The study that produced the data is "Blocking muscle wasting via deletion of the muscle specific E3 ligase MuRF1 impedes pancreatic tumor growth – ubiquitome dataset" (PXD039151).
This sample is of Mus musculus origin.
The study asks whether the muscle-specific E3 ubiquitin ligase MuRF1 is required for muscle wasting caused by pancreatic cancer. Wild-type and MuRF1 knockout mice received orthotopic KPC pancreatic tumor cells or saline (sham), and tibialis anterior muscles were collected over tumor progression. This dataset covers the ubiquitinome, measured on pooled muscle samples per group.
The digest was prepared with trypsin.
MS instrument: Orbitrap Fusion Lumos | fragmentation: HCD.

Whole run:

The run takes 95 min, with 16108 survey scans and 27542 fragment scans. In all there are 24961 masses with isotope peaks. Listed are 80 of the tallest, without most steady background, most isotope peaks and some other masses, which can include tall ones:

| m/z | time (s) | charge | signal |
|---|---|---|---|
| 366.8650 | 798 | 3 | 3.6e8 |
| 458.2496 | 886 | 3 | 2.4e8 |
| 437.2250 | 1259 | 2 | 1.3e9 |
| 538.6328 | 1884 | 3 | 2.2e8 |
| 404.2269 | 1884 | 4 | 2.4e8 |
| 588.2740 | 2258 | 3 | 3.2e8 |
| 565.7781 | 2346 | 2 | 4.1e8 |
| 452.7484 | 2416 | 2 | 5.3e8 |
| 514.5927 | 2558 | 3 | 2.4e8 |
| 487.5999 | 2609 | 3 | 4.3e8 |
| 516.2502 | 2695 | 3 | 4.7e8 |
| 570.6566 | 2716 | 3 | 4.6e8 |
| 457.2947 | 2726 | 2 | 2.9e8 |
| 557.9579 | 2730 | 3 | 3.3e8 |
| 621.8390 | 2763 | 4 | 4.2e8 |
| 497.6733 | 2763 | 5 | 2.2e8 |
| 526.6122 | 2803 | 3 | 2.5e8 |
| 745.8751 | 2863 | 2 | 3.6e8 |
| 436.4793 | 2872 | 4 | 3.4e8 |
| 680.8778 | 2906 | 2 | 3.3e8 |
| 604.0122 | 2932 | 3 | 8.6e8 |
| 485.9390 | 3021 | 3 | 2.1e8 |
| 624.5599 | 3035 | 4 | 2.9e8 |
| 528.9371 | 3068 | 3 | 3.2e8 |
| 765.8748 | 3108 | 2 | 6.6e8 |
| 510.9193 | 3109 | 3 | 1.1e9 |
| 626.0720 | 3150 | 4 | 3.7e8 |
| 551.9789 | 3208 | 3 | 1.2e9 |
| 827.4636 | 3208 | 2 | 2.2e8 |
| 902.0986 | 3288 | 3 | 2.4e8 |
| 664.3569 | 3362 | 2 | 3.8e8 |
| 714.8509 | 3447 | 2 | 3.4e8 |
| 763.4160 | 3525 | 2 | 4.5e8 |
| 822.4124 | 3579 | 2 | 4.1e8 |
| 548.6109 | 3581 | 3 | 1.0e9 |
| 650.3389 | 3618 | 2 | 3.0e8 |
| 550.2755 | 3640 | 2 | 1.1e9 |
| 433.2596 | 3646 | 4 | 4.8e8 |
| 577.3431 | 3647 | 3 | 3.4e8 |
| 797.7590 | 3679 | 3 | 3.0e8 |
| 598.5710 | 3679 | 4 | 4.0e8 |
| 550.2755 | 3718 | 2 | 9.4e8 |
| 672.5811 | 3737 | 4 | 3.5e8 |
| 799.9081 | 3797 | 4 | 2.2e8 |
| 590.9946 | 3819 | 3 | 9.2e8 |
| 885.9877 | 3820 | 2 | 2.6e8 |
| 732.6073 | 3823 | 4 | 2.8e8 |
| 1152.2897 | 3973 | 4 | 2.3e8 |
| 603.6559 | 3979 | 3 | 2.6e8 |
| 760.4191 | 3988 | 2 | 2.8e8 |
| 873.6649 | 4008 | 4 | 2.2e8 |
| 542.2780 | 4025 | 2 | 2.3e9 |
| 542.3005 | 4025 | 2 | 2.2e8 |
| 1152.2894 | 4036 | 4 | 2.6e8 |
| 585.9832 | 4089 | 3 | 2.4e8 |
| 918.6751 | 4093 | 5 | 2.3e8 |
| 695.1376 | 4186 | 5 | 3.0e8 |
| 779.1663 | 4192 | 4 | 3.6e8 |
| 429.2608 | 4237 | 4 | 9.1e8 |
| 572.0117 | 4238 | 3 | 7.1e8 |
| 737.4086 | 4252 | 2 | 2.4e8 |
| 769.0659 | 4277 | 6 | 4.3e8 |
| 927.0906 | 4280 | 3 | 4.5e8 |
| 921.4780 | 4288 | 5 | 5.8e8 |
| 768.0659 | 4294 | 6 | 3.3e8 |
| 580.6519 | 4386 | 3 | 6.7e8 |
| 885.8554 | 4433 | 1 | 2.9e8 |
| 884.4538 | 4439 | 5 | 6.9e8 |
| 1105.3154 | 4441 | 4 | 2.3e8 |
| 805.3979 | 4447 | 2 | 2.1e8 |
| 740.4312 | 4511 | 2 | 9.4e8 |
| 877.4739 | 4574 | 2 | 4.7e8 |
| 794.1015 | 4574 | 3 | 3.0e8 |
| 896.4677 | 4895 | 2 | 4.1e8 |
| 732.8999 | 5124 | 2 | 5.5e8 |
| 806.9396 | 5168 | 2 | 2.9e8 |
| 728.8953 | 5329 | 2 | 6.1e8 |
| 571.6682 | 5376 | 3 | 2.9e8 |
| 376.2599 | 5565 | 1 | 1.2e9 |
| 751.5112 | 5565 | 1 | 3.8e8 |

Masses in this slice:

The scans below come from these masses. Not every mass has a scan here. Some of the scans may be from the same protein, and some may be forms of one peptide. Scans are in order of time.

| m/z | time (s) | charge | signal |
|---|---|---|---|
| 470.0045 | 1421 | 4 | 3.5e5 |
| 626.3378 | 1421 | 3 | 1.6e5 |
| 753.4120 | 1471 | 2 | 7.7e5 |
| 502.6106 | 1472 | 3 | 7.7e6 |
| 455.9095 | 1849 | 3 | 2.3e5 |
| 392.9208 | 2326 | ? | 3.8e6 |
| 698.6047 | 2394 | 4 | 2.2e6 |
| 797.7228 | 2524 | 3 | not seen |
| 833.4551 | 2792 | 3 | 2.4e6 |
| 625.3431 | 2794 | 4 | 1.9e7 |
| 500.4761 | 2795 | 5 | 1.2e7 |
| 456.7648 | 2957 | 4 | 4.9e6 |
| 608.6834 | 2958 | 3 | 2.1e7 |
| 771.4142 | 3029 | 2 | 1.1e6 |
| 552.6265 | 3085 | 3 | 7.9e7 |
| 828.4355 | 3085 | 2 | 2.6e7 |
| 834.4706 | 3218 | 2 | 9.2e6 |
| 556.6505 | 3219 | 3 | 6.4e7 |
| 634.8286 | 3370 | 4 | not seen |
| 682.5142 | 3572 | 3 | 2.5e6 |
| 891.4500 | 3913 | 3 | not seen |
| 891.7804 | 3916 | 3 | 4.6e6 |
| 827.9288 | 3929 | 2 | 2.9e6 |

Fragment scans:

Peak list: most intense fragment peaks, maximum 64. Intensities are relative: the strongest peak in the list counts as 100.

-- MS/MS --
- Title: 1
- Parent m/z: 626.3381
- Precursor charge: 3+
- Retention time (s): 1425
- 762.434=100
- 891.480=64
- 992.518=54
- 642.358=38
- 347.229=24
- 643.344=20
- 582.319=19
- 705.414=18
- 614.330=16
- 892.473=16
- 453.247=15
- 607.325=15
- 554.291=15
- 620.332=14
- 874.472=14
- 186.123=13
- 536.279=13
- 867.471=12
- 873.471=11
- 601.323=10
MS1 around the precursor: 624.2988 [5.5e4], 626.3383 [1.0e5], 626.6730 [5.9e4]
Potential peptides: {"EGGKVTAK(gg)TEGGTTVTVK": 0.90}
Peak assignments: 347.229 -> y3+, 705.414 -> y7+, 762.434 -> y8+, 891.480 -> y9+, 992.518 -> y10+, 874.472 -> y17++, 643.344 -> b7+, 873.471 -> y9-H2O+, 453.247 -> b5-H2O+, 554.291 -> b6-H2O+, 867.471 -> b8-H2O+, 620.332 -> precursor-H2O+++, 186.123 -> GK internal

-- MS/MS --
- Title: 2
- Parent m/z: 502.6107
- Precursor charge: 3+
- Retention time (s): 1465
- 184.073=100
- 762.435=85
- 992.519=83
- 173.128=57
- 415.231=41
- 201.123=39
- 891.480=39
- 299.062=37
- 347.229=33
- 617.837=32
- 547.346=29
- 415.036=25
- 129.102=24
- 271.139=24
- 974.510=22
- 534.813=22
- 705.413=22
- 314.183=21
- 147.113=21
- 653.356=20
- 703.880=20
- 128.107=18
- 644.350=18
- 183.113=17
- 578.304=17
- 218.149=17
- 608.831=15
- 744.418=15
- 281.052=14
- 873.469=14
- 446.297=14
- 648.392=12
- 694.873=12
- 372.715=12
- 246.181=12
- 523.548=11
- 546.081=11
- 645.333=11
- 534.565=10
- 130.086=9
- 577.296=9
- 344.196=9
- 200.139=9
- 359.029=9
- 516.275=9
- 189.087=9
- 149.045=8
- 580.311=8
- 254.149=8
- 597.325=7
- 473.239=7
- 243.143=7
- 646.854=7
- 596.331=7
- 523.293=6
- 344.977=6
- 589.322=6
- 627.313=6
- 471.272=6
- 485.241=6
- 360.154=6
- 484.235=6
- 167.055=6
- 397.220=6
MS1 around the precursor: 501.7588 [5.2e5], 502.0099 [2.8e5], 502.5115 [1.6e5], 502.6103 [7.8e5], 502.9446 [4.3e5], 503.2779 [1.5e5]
Compared with scan 1, the neutral mass is about 371.18 Da lighter. Shared peaks include scan 1's y3+, y7+, y8+, y9+ and y10+.
Potential peptides: {"VTAK(gg)TEGGTTVTVK": 0.99}
Peak assignments: 147.113 -> y1+, 246.181 -> y2+, 347.229 -> y3+, 446.297 -> y4+, 547.346 -> y5+, 648.392 -> y6+, 705.413 -> y7+, 762.435 -> y8+, 891.480 -> y9+, 992.519 -> y10+, 617.837 -> y11++, 653.356 -> y12++, 703.880 -> y13++, 201.123 -> b2+, 129.102 -> y1-H2O+, 130.086 -> y1-NH3+, 744.418 -> y8-H2O+, 372.715 -> y8-H2O++, 873.469 -> y9-H2O+, 974.510 -> y10-H2O+, 608.831 -> y11-H2O++, 644.350 -> y12-H2O++, 694.873 -> y13-H2O++, 183.113 -> b2-H2O+, 254.149 -> b3-H2O+, 173.128 -> a2+, 314.183 -> AK(gg) internal, 397.220 -> TAK(gg)-H2O internal, 415.231 -> TAK(gg) internal, 473.239 -> K(gg)TE internal, 516.275 -> TAK(gg)T internal

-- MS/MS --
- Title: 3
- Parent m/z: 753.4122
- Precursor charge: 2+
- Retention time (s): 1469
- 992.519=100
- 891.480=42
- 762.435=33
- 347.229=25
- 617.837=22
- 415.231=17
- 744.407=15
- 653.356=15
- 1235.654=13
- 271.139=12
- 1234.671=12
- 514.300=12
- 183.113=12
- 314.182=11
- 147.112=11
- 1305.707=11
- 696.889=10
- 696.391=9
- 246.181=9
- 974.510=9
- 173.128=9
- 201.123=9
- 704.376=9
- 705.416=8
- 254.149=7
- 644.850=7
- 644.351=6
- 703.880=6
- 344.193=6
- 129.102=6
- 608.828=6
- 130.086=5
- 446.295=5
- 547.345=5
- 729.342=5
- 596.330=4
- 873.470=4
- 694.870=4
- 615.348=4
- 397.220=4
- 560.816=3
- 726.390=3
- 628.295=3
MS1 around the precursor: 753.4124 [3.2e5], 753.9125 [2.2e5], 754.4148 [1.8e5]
The same neutral mass as scan 2, in a different charge state and at about the same time. The peaks in common include scan 2's y5+, y7+, y8+, y9+, y10+, y11++, y12++ and y13++.
Potential peptides: {"VTAK(gg)TEGGTTVTVK": 0.99}
Peak assignments: 147.112 -> y1+, 246.181 -> y2+, 347.229 -> y3+, 446.295 -> y4+, 547.345 -> y5+, 705.416 -> y7+, 762.435 -> y8+, 891.480 -> y9+, 992.519 -> y10+, 1234.671 -> y11+, 617.837 -> y11++, 1305.707 -> y12+, 653.356 -> y12++, 703.880 -> y13++, 201.123 -> b2+, 514.300 -> b4+, 615.348 -> b5+, 129.102 -> y1-H2O+, 130.086 -> y1-NH3+, 873.470 -> y9-H2O+, 974.510 -> y10-H2O+, 608.828 -> y11-H2O++, 644.351 -> y12-H2O++, 644.850 -> y12-NH3++, 694.870 -> y13-H2O++, 183.113 -> b2-H2O+, 254.149 -> b3-H2O+, 173.128 -> a2+, 744.407 -> precursor-H2O++, 314.182 -> AK(gg) internal, 344.193 -> K(gg)T internal, 397.220 -> TAK(gg)-H2O internal, 415.231 -> TAK(gg) internal, 704.376 -> y13++ iso1

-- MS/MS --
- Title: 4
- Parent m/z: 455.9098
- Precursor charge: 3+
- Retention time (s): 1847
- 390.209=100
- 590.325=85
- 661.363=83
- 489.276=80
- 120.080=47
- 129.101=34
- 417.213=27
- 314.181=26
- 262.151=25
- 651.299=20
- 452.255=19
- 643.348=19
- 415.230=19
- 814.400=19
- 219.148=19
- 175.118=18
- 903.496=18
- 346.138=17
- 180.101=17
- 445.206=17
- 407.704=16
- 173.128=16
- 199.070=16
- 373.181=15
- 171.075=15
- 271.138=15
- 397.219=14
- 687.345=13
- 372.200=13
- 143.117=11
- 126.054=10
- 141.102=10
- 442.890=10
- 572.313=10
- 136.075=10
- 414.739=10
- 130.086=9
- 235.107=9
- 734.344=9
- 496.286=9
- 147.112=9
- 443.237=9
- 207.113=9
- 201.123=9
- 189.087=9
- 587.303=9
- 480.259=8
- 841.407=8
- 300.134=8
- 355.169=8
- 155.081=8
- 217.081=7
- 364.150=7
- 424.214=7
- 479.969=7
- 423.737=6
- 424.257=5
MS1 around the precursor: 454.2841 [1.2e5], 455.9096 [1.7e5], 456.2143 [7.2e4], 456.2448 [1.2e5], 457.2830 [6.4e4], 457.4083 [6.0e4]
Potential peptides: {"ESFVK(gg)ATVQSR": 0.99}
Peak assignments: 175.118 -> y1+, 262.151 -> y2+, 390.209 -> y3+, 489.276 -> y4+, 590.325 -> y5+, 661.363 -> y6+, 903.496 -> y7+, 452.255 -> y7++, 217.081 -> b2+, 364.150 -> b3+, 372.200 -> y3-H2O+, 373.181 -> y3-NH3+, 572.313 -> y5-H2O+, 643.348 -> y6-H2O+, 199.070 -> b2-H2O+, 346.138 -> b3-H2O+, 445.206 -> b4-H2O+, 687.345 -> b5-H2O+, 587.303 -> b10-H2O++, 189.087 -> a2+, 173.128 -> TV-CO internal, 201.123 -> TV internal, 207.113 -> SF-CO internal, 235.107 -> SF internal, 314.181 -> K(gg)A internal, 397.219 -> K(gg)AT-H2O internal, 415.230 -> K(gg)AT internal, 120.080 -> immonium F

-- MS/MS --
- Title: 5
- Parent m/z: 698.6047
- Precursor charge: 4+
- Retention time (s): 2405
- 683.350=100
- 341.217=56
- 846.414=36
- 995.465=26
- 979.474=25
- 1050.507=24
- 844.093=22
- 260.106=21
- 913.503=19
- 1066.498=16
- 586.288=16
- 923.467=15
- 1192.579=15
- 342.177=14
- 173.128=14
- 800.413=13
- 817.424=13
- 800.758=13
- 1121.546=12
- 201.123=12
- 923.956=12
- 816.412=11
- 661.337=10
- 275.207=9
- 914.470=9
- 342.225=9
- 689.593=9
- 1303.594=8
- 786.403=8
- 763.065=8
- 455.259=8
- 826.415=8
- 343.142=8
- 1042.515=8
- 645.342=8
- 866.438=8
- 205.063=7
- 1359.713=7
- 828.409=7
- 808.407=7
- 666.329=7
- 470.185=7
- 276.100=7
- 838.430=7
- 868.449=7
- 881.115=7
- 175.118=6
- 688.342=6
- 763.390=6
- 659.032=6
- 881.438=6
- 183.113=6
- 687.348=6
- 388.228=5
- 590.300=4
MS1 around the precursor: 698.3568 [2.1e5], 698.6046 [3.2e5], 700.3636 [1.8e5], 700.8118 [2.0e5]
Potential peptides: {"VTAK(gg)TEGGTTVTVKDDQVYPMNPPK as its M+1 isotope": 0.85}
Peak assignments: 341.217 -> y3+, 455.259 -> y4+, 683.350 -> y6+, 342.177 -> y6++, 846.414 -> y7+, 1303.594 -> y11+, 816.412 -> y14++, 201.123 -> b2+, 1359.713 -> b13+, 923.467 -> b17++, 666.329 -> y6-NH3+, 183.113 -> b2-H2O+, 1042.515 -> b10-H2O+, 173.128 -> a2+, 343.142 -> PMN internal

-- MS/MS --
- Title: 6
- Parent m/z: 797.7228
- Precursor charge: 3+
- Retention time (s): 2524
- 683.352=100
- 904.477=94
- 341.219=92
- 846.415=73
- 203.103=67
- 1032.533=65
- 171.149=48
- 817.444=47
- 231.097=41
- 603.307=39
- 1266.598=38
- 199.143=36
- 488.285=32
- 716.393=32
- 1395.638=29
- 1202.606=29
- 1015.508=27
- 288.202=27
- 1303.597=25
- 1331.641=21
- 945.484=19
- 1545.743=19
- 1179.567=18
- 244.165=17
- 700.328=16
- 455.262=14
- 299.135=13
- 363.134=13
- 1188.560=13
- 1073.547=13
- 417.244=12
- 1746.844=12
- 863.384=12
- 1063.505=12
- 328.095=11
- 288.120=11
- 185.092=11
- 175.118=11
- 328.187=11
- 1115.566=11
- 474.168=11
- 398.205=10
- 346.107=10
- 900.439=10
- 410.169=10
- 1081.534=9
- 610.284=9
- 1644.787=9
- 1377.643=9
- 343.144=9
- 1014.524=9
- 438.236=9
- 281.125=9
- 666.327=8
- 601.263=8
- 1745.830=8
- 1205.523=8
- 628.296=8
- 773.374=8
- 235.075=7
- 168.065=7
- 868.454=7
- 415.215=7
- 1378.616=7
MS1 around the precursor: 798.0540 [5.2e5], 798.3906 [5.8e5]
Potential peptides: {"TEGGTTVTVK(gg)DDQVYPMNPPK": 0.99}
Peak assignments: 244.165 -> y2+, 341.219 -> y3+, 455.262 -> y4+, 683.352 -> y6+, 945.484 -> y8+, 1073.547 -> y9+, 1188.560 -> y10+, 1303.597 -> y11+, 1644.787 -> y13+, 1745.830 -> y14+, 231.097 -> b2+, 288.120 -> b3+, 846.415 -> b9+, 1545.743 -> b14+, 773.374 -> b14++, 438.236 -> y4-NH3+, 666.327 -> y6-NH3+, 1015.508 -> y17-NH3++, 628.296 -> b7-H2O+, 203.103 -> a2+, 343.144 -> PMN internal, 1746.844 -> y14+ iso1
Probable co-eluting peptide: VVESM(ox)QSTLDAEIR/2 at m/z 797.39, with 175.118 -> y1+, 199.143 -> b2+, 288.202 -> y2+, 328.187 -> b3+, 415.215 -> b4+, 417.244 -> y3+, 488.285 -> y4+, 603.307 -> y5+, 716.393 -> y6+, 817.444 -> y7+, 904.477 -> y8+, 1032.533 -> y9+, 1179.567 -> y10+, 1266.598 -> y11+, 1395.638 -> y12+

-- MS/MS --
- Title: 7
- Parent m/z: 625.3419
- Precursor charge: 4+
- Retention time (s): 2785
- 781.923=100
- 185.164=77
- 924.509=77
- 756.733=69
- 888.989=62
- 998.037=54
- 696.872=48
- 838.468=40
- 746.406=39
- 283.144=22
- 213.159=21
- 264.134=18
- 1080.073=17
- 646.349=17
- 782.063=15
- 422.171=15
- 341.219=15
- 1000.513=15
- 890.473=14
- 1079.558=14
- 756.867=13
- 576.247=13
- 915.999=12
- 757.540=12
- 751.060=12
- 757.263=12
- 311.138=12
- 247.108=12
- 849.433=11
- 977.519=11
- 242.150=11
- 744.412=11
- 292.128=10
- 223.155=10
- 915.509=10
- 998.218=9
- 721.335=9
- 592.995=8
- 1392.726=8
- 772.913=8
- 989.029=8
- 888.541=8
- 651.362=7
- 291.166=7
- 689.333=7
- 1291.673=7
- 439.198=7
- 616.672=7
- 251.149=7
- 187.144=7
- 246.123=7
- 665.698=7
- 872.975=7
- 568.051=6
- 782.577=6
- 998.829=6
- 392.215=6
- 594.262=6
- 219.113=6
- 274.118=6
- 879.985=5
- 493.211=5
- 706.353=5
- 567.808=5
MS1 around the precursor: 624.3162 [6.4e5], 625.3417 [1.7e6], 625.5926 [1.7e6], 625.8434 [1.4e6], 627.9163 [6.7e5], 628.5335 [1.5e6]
Potential peptides: {"VIQYFATIAVTGEKKKEEATSGK": 0.99}
Peak assignments: 291.166 -> y3+, 392.215 -> y4+, 721.335 -> y7+, 849.433 -> y8+, 977.519 -> y9+, 1291.673 -> y12+, 646.349 -> y12++, 1392.726 -> y13+, 696.872 -> y13++, 746.406 -> y14++, 781.923 -> y15++, 838.468 -> y16++, 888.989 -> y17++, 592.995 -> y17+++, 924.509 -> y18++, 616.672 -> y18+++, 998.037 -> y19++, 665.698 -> y19+++, 1079.558 -> y20++, 213.159 -> b2+, 341.219 -> b3+, 772.913 -> y15-H2O++, 879.985 -> y17-H2O++, 915.509 -> y18-H2O++, 915.999 -> y18-NH3++, 989.029 -> y19-H2O++, 185.164 -> a2+, 219.113 -> FA internal, 242.150 -> IQ internal, 264.134 -> QY-CO internal, 283.144 -> YF-CO internal, 292.128 -> QY internal, 311.138 -> YF internal, 439.198 -> QYF internal

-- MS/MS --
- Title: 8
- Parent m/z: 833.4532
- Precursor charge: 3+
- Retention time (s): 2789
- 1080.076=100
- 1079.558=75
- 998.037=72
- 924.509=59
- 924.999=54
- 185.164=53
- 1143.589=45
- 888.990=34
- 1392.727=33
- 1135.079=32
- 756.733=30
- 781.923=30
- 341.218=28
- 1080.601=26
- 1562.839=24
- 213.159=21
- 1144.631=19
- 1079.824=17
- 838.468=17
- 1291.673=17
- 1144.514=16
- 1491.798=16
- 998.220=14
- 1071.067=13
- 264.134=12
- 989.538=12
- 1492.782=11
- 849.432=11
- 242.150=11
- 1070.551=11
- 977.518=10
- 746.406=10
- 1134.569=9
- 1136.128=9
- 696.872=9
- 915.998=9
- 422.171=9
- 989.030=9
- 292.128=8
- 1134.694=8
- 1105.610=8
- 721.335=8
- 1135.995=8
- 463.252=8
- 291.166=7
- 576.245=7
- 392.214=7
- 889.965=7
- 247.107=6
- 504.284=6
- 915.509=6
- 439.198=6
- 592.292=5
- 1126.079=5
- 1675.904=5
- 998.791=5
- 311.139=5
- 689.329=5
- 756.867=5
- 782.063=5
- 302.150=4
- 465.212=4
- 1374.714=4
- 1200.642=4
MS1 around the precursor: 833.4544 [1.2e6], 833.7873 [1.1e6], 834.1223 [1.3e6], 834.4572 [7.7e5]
Same neutral mass as scan 7, at another charge and at about the same time. Recurring here: scan 7's y13++, y14++, y15++, y16++, y17++, y18++, y19++ and y20++.
Potential peptides: {"VIQYFATIAVTGEKKKEEATSGK": 0.99}
Peak assignments: 291.166 -> y3+, 392.214 -> y4+, 463.252 -> y5+, 592.292 -> y6+, 721.335 -> y7+, 849.432 -> y8+, 977.518 -> y9+, 1105.610 -> y10+, 1291.673 -> y12+, 1392.727 -> y13+, 696.872 -> y13++, 1491.798 -> y14+, 746.406 -> y14++, 1562.839 -> y15+, 781.923 -> y15++, 1675.904 -> y16+, 838.468 -> y16++, 888.990 -> y17++, 924.509 -> y18++, 998.037 -> y19++, 1079.558 -> y20++, 1143.589 -> y21++, 213.159 -> b2+, 341.218 -> b3+, 504.284 -> b4+, 1374.714 -> y13-H2O+, 915.509 -> y18-H2O++, 915.998 -> y18-NH3++, 989.030 -> y19-H2O++, 1070.551 -> y20-H2O++, 1071.067 -> y20-NH3++, 1135.079 -> y21-NH3++, 989.538 -> b9-H2O+, 185.164 -> a2+, 242.150 -> IQ internal, 264.134 -> QY-CO internal, 292.128 -> QY internal, 311.139 -> YF internal, 439.198 -> QYF internal

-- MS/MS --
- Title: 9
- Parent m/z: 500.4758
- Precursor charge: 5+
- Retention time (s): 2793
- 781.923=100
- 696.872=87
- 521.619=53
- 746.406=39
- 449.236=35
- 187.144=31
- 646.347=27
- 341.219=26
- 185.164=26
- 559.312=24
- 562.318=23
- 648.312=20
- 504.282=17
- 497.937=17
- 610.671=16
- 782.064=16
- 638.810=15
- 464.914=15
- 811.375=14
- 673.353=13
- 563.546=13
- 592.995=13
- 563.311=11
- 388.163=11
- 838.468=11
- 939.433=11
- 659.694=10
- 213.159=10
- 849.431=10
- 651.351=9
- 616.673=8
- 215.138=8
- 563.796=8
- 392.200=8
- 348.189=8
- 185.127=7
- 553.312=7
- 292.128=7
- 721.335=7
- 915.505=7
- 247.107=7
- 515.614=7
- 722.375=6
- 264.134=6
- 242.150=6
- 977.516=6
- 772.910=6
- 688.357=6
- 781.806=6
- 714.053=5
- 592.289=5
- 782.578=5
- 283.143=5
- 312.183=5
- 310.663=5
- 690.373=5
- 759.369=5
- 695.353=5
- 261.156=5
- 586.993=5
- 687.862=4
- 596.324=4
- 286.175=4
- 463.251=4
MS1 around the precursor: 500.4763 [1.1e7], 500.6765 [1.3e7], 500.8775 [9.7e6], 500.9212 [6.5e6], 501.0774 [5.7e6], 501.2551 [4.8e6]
The same neutral mass as scan 7, in a different charge state and at about the same time. Recurring here: scan 7's y9+, y12++, y13++, y14++, y15++, y16++, y17+++ and y18+++.
Potential peptides: {"VIQYFATIAVTGEKKKEEATSGK": 0.99}
Peak assignments: 463.251 -> y5+, 592.289 -> y6+, 721.335 -> y7+, 849.431 -> y8+, 977.516 -> y9+, 553.312 -> y10++, 646.347 -> y12++, 696.872 -> y13++, 464.914 -> y13+++, 746.406 -> y14++, 497.937 -> y14+++, 781.923 -> y15++, 521.619 -> y15+++, 838.468 -> y16++, 559.312 -> y16+++, 592.995 -> y17+++, 616.673 -> y18+++, 213.159 -> b2+, 341.219 -> b3+, 504.282 -> b4+, 651.351 -> b5+, 687.862 -> y13-H2O++, 688.357 -> y13-NH3++, 772.910 -> y15-H2O++, 915.505 -> y18-H2O++, 185.164 -> a2+, 185.127 -> IA internal, 187.144 -> TI-CO internal, 215.138 -> TI internal, 242.150 -> IQ internal, 264.134 -> QY-CO internal, 286.175 -> ATI internal, 292.128 -> QY internal

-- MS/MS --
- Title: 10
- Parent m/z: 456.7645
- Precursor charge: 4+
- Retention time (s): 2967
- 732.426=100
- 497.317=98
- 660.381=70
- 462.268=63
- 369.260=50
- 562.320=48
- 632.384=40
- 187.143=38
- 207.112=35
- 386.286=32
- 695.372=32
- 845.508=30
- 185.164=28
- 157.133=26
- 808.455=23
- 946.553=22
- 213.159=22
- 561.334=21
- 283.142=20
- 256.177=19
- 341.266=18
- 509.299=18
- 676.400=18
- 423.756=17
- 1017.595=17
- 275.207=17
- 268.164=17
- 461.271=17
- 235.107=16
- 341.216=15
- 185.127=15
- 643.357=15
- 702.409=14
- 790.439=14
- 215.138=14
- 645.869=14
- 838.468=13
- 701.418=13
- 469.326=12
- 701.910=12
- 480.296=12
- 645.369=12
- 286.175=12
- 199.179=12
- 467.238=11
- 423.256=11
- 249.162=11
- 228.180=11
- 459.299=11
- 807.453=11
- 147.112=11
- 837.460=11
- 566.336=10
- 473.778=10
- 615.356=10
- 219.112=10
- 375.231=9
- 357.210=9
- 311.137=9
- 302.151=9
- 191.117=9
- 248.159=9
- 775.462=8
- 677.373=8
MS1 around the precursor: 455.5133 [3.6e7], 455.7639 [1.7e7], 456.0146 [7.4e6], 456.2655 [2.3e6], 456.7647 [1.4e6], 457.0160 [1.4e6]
Potential peptides: {"RVIQYFATIAVTGEKK": 0.99}
Peak assignments: 147.112 -> y1+, 275.207 -> y2+, 461.271 -> y4+, 562.320 -> y5+, 732.426 -> y7+, 845.508 -> y8+, 423.256 -> y8++, 946.553 -> y9+, 473.778 -> y9++, 1017.595 -> y10+, 509.299 -> y10++, 256.177 -> b2+, 369.260 -> b3+, 497.317 -> b4+, 249.162 -> b4++, 660.381 -> b5+, 807.453 -> b6+, 480.296 -> b4-NH3+, 643.357 -> b5-NH3+, 228.180 -> a2+, 341.266 -> a3+, 469.326 -> a4+, 632.384 -> a5+, 157.133 -> IA-CO internal, 185.127 -> IA internal, 185.164 -> VI-CO internal, 187.143 -> TI-CO internal, 191.117 -> FA-CO internal, 213.159 -> VI internal, 215.138 -> TI internal, 219.112 -> FA internal, 268.164 -> ATI-H2O internal, 283.142 -> YF-CO internal, 286.175 -> ATI internal, 311.137 -> YF internal, 341.216 -> VIQ internal, 357.210 -> ATIA internal

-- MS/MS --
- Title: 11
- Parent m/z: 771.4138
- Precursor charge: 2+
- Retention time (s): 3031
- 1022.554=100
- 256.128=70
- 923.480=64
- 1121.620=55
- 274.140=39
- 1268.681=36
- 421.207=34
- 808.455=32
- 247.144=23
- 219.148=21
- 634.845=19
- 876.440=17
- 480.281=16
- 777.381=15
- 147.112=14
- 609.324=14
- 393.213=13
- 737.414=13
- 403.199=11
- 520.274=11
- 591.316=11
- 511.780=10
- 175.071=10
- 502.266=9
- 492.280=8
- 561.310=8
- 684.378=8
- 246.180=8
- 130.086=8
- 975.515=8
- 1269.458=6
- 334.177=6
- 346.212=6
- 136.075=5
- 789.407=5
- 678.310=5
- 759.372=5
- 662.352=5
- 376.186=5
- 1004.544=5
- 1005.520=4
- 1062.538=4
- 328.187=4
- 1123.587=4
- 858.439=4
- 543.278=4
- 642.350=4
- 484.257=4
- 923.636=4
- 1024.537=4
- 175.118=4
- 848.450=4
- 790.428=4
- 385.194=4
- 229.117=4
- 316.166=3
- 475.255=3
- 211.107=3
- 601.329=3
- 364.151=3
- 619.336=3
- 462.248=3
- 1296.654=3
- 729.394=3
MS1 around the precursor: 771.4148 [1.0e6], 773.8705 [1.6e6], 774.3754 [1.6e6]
Potential peptides: {"SSVFVVDAKESFVK": 0.99}
Peak assignments: 147.112 -> y1+, 246.180 -> y2+, 480.281 -> y4+, 609.324 -> y5+, 737.414 -> y6+, 808.455 -> y7+, 923.480 -> y8+, 462.248 -> y8++, 1022.554 -> y9+, 511.780 -> y9++, 1121.620 -> y10+, 561.310 -> y10++, 1268.681 -> y11+, 634.845 -> y11++, 684.378 -> y12++, 175.071 -> b2+, 274.140 -> b3+, 421.207 -> b4+, 520.274 -> b5+, 619.336 -> b6+, 1062.538 -> b10+, 1296.654 -> b12+, 130.086 -> y1-NH3+, 591.316 -> y5-H2O+, 1004.544 -> y9-H2O+, 1005.520 -> y9-NH3+, 256.128 -> b3-H2O+, 403.199 -> b4-H2O+, 502.266 -> b5-H2O+, 601.329 -> b6-H2O+, 393.213 -> a4+, 492.280 -> a5+, 219.148 -> VF-CO internal, 247.144 -> VF internal, 316.166 -> SVF-H2O internal, 334.177 -> SVF internal, 346.212 -> VFV internal, 364.151 -> ESF internal

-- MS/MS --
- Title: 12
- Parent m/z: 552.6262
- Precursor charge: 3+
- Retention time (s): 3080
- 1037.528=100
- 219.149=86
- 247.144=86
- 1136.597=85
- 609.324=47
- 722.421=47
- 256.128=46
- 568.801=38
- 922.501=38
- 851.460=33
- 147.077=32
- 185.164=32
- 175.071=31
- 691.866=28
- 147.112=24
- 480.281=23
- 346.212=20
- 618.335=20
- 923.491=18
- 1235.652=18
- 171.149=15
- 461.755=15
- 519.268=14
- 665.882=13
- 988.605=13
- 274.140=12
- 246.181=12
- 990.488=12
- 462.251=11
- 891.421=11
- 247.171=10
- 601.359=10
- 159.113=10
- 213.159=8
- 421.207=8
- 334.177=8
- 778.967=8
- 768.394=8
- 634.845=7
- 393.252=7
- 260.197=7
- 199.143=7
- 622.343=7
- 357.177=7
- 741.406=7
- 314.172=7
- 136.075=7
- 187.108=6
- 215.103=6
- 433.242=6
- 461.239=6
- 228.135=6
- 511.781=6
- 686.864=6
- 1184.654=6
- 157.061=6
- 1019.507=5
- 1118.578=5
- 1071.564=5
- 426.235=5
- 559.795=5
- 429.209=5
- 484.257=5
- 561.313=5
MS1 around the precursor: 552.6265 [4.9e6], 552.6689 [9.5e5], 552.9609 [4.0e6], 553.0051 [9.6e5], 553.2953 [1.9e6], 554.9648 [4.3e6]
Relative to scan 11, this peptide measures about 114.04 Da heavier. The peaks in common include scan 11's b2+, b3+, b4+, y1+, y2+, y4+ and y5+. Moved by the same mass, divided by the ion's charge: scan 11's y6+ to 851.460, y7+ to 922.501, y8+ to 1037.528, y8++ to 519.268, y9+ to 1136.597.
Potential peptides: {"SSVFVVDAK(gg)ESFVK": 0.99}
Peak assignments: 147.112 -> y1+, 246.181 -> y2+, 393.252 -> y3+, 480.281 -> y4+, 609.324 -> y5+, 851.460 -> y6+, 426.235 -> y6++, 922.501 -> y7+, 461.755 -> y7++, 1037.528 -> y8+, 519.268 -> y8++, 1136.597 -> y9+, 568.801 -> y9++, 1235.652 -> y10+, 618.335 -> y10++, 691.866 -> y11++, 741.406 -> y12++, 175.071 -> b2+, 274.140 -> b3+, 421.207 -> b4+, 1019.507 -> y8-H2O+, 1118.578 -> y9-H2O+, 559.795 -> y9-H2O++, 157.061 -> b2-H2O+, 256.128 -> b3-H2O+, 147.077 -> a2+, 159.113 -> SV-CO internal, 171.149 -> VV-CO internal, 187.108 -> SV internal, 199.143 -> VV internal, 215.103 -> VD internal, 219.149 -> VF-CO internal, 247.144 -> VF internal, 314.172 -> VVD internal, 334.177 -> SVF internal, 346.212 -> VFV internal, 429.209 -> DAK(gg) internal, 433.242 -> SVFV internal, 461.239 -> FVVD internal

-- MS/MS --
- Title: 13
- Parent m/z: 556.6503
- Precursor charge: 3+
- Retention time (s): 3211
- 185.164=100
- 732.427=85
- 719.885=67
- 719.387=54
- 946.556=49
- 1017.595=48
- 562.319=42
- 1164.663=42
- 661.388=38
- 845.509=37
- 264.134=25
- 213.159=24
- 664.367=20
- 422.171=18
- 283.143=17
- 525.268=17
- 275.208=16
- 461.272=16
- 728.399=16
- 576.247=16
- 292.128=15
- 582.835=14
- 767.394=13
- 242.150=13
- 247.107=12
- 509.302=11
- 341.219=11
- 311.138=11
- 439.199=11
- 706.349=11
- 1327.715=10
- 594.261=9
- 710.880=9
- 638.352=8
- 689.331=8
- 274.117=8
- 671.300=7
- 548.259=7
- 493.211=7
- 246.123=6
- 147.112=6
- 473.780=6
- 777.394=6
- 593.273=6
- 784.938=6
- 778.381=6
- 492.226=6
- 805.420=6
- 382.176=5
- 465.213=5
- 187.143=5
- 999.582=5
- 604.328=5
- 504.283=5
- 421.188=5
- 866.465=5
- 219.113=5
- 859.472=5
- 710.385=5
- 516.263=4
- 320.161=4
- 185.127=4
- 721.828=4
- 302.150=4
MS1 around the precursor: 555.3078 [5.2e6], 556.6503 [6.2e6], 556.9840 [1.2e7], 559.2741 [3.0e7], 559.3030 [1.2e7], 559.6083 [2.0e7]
Relative to scan 10, the neutral mass is about 156.10 Da lighter. Shared peaks include that scan's y4+, y5+, y7+, y8+, y9+, y9++, y10+ and y10++. Shifted by that mass: that scan's b3+ to 213.159 (b2+ here), b4+ to 341.219 (b3+ here), b5+ to 504.283 (b4+ here).
Potential peptides: {"VIQYFATIAVTGEKK": 0.99}
Peak assignments: 147.112 -> y1+, 275.208 -> y2+, 461.272 -> y4+, 562.319 -> y5+, 661.388 -> y6+, 732.427 -> y7+, 845.509 -> y8+, 946.556 -> y9+, 473.780 -> y9++, 1017.595 -> y10+, 509.302 -> y10++, 1164.663 -> y11+, 582.835 -> y11++, 1327.715 -> y12+, 664.367 -> y12++, 728.399 -> y13++, 784.938 -> y14++, 213.159 -> b2+, 341.219 -> b3+, 504.283 -> b4+, 999.582 -> y10-H2O+, 719.387 -> y13-H2O++, 719.885 -> y13-NH3++, 805.420 -> b7-H2O+, 185.164 -> a2+, 185.127 -> IA internal, 219.113 -> FA internal, 242.150 -> IQ internal, 264.134 -> QY-CO internal, 283.143 -> YF-CO internal, 292.128 -> QY internal, 302.150 -> FAT-H2O internal, 311.138 -> YF internal, 320.161 -> FAT internal, 382.176 -> YFA internal, 439.199 -> QYF internal

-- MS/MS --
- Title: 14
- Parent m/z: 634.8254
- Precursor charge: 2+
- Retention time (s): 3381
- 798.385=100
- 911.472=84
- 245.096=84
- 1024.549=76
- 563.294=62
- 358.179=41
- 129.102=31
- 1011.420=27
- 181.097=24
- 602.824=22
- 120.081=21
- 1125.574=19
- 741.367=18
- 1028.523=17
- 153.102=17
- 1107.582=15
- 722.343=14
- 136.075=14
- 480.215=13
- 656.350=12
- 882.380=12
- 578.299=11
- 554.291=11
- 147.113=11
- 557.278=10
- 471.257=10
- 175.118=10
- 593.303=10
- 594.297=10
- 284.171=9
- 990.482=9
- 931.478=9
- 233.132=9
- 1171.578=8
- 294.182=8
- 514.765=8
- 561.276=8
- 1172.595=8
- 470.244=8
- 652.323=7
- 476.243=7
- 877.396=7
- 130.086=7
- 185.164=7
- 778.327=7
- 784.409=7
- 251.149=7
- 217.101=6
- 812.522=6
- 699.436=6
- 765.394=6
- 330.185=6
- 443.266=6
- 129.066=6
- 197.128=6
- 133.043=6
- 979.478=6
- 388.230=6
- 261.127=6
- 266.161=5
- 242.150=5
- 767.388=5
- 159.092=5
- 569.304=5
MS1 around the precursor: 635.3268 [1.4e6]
Potential peptides: {"PM(ox)ILGYW(kyn)NVR": 0.75, "P(ox)MILGYW(kyn)NVR": 0.15}
Peak assignments under the best match: 175.118 -> y1+, 388.230 -> y3+, 578.299 -> y4+, 741.367 -> y5+, 798.385 -> y6+, 911.472 -> y7+, 1024.549 -> y8+, 1171.578 -> y9+, 245.096 -> b2+, 358.179 -> b3+, 471.257 -> b4+, 561.276 -> y4-NH3+, 181.097 -> b2-CH4SO+, 294.182 -> b3-CH4SO+, 217.101 -> a2+, 330.185 -> a3+, 443.266 -> a4+, 602.824 -> precursor-CH4SO++, 233.132 -> M(ox)I-CO internal, 261.127 -> M(ox)I internal, 136.075 -> immonium Y, 159.092 -> immonium W

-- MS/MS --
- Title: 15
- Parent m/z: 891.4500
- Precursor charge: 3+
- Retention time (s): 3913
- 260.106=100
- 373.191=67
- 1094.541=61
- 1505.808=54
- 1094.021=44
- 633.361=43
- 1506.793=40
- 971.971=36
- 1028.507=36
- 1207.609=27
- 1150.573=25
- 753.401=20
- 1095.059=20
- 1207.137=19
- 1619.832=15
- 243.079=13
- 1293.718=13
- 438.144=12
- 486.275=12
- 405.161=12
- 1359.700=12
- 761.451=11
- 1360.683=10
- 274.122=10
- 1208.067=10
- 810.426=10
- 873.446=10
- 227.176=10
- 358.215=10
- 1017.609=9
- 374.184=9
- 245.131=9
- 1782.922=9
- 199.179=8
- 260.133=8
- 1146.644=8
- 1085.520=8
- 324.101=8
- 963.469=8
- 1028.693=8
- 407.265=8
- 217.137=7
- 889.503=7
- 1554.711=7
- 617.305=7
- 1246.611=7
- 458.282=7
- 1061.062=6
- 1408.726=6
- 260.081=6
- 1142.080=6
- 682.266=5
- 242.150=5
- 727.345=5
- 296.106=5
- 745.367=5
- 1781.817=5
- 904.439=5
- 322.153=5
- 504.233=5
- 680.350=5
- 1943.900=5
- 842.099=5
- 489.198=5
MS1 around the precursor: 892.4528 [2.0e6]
Potential peptides: {"MQLIMLC(cam)YNPDFEKQKPEFLK": 0.99}
Peak assignments: 407.265 -> y3+, 633.361 -> y5+, 761.451 -> y6+, 889.503 -> y7+, 1017.609 -> y8+, 1146.644 -> y9+, 1293.718 -> y10+, 1408.726 -> y11+, 1505.808 -> y12+, 753.401 -> y12++, 1619.832 -> y13+, 810.426 -> y13++, 1782.922 -> y14+, 971.971 -> y15++, 1028.507 -> y16++, 1094.021 -> y17++, 1150.573 -> y18++, 1207.137 -> y19++, 260.106 -> b2+, 373.191 -> b3+, 486.275 -> b4+, 617.305 -> b5+, 963.469 -> y15-NH3++, 1085.520 -> y17-NH3++, 1142.080 -> y18-NH3++, 243.079 -> b2-NH3+, 458.282 -> a4+, 199.179 -> LI-CO internal, 217.137 -> IM-CO internal, 227.176 -> LI internal, 242.150 -> QL internal, 245.131 -> IM internal, 274.122 -> LC(cam) internal, 296.106 -> C(cam)Y-CO internal, 324.101 -> C(cam)Y internal, 358.215 -> LIM internal, 405.161 -> MLC(cam) internal, 438.144 -> C(cam)YN internal, 489.198 -> PDFE internal

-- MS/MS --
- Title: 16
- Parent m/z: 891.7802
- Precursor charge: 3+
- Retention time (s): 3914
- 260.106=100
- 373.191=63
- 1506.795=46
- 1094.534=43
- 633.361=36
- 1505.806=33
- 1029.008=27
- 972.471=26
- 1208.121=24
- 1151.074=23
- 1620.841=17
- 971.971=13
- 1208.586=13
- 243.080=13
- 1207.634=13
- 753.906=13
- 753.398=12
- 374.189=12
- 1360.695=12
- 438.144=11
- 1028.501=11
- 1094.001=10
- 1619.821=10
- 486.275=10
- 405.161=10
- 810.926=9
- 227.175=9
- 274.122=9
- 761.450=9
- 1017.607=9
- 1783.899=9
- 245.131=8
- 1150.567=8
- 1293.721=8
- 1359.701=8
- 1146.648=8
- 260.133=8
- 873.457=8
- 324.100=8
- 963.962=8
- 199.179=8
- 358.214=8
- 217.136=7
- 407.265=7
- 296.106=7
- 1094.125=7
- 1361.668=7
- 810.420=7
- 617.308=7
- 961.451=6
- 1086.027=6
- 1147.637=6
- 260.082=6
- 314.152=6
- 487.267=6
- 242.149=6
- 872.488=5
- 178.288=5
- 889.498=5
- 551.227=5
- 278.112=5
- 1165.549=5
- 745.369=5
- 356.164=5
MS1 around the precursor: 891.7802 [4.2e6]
Compared with scan 15, this peptide measures about 0.99 Da heavier. Shared peaks include that scan's y5+, y6+, y7+, y8+, y9+, y10+, y12+ and y12++. Shifted by that mass, divided by the ion's charge: that scan's y13+ to 1620.841, y13++ to 810.926, y14+ to 1783.899, y15++ to 972.471, y16++ to 1029.008.
Potential peptides: {"MQLIMLC(cam)YN(deam)PDFEKQKPEFLK": 0.85}
Peak assignments: 407.265 -> y3+, 633.361 -> y5+, 761.450 -> y6+, 889.498 -> y7+, 1017.607 -> y8+, 1146.648 -> y9+, 1293.721 -> y10+, 1505.806 -> y12+, 753.398 -> y12++, 1620.841 -> y13+, 810.926 -> y13++, 1783.899 -> y14+, 972.471 -> y15++, 1029.008 -> y16++, 1094.534 -> y17++, 1151.074 -> y18++, 1207.634 -> y19++, 260.106 -> b2+, 373.191 -> b3+, 486.275 -> b4+, 617.308 -> b5+, 872.488 -> y7-NH3+, 963.962 -> y15-NH3++, 1086.027 -> y17-NH3++, 243.080 -> b2-NH3+, 356.164 -> b3-NH3+, 199.179 -> LI-CO internal, 217.136 -> IM-CO internal, 227.175 -> LI internal, 242.149 -> QL internal, 245.131 -> IM internal, 274.122 -> LC(cam) internal, 296.106 -> C(cam)Y-CO internal, 324.100 -> C(cam)Y internal, 358.214 -> LIM internal, 405.161 -> MLC(cam) internal, 753.906 -> y12++ iso1

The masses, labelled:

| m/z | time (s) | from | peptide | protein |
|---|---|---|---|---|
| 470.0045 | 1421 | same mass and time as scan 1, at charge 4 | EGGKVTAK(gg)TEGGTTVTVK | Myh1 |
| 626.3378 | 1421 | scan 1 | EGGKVTAK(gg)TEGGTTVTVK | Myh1 |
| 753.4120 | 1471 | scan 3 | VTAK(gg)TEGGTTVTVK | Myh1 |
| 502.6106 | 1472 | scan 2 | VTAK(gg)TEGGTTVTVK | Myh1 |
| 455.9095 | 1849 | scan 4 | ESFVK(gg)ATVQSR | Myh1 |
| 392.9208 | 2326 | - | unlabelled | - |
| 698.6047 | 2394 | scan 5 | VTAK(gg)TEGGTTVTVKDDQVYPMNPPK as its M+1 isotope | Myh1 |
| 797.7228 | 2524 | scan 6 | TEGGTTVTVK(gg)DDQVYPMNPPK | Myh1 |
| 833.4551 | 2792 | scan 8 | VIQYFATIAVTGEKKKEEATSGK | Myh1 |
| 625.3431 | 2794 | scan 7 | VIQYFATIAVTGEKKKEEATSGK | Myh1 |
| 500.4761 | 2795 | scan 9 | VIQYFATIAVTGEKKKEEATSGK | Myh1 |
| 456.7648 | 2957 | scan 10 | RVIQYFATIAVTGEKK | Myh1 |
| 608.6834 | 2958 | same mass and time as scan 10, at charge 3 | RVIQYFATIAVTGEKK | Myh1 |
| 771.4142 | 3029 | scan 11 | SSVFVVDAKESFVK | Myh1 |
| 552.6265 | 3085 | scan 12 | SSVFVVDAK(gg)ESFVK | Myh1 |
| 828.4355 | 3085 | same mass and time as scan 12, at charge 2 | SSVFVVDAK(gg)ESFVK | Myh1 |
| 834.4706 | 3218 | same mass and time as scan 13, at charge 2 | VIQYFATIAVTGEKK | Myh1 |
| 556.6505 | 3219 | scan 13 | VIQYFATIAVTGEKK | Myh1 |
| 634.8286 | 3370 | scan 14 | PM(ox)ILGYW(kyn)NVR (site uncertain) | Gstm1 |
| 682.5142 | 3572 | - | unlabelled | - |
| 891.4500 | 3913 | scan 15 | MQLIMLC(cam)YNPDFEKQKPEFLK | Gstm1 |
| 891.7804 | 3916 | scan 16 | MQLIMLC(cam)YN(deam)PDFEKQKPEFLK | Gstm1 |
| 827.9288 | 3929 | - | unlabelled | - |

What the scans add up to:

- Scans 1, 2, 3, 4, 5, 6, 7, 8, 9, 10, 11, 12 and 13: 9 peptides of Myosin-1 (Myh1, Q5SX40). These scans cover residues 36-84 and 191-214 of its 1942 residues.
- Scans 14, 15 and 16: 2 peptides of Glutathione S-transferase Mu 1 (Gstm1, P10649). These scans cover residues 2-11 and 109-129 of its 218 residues.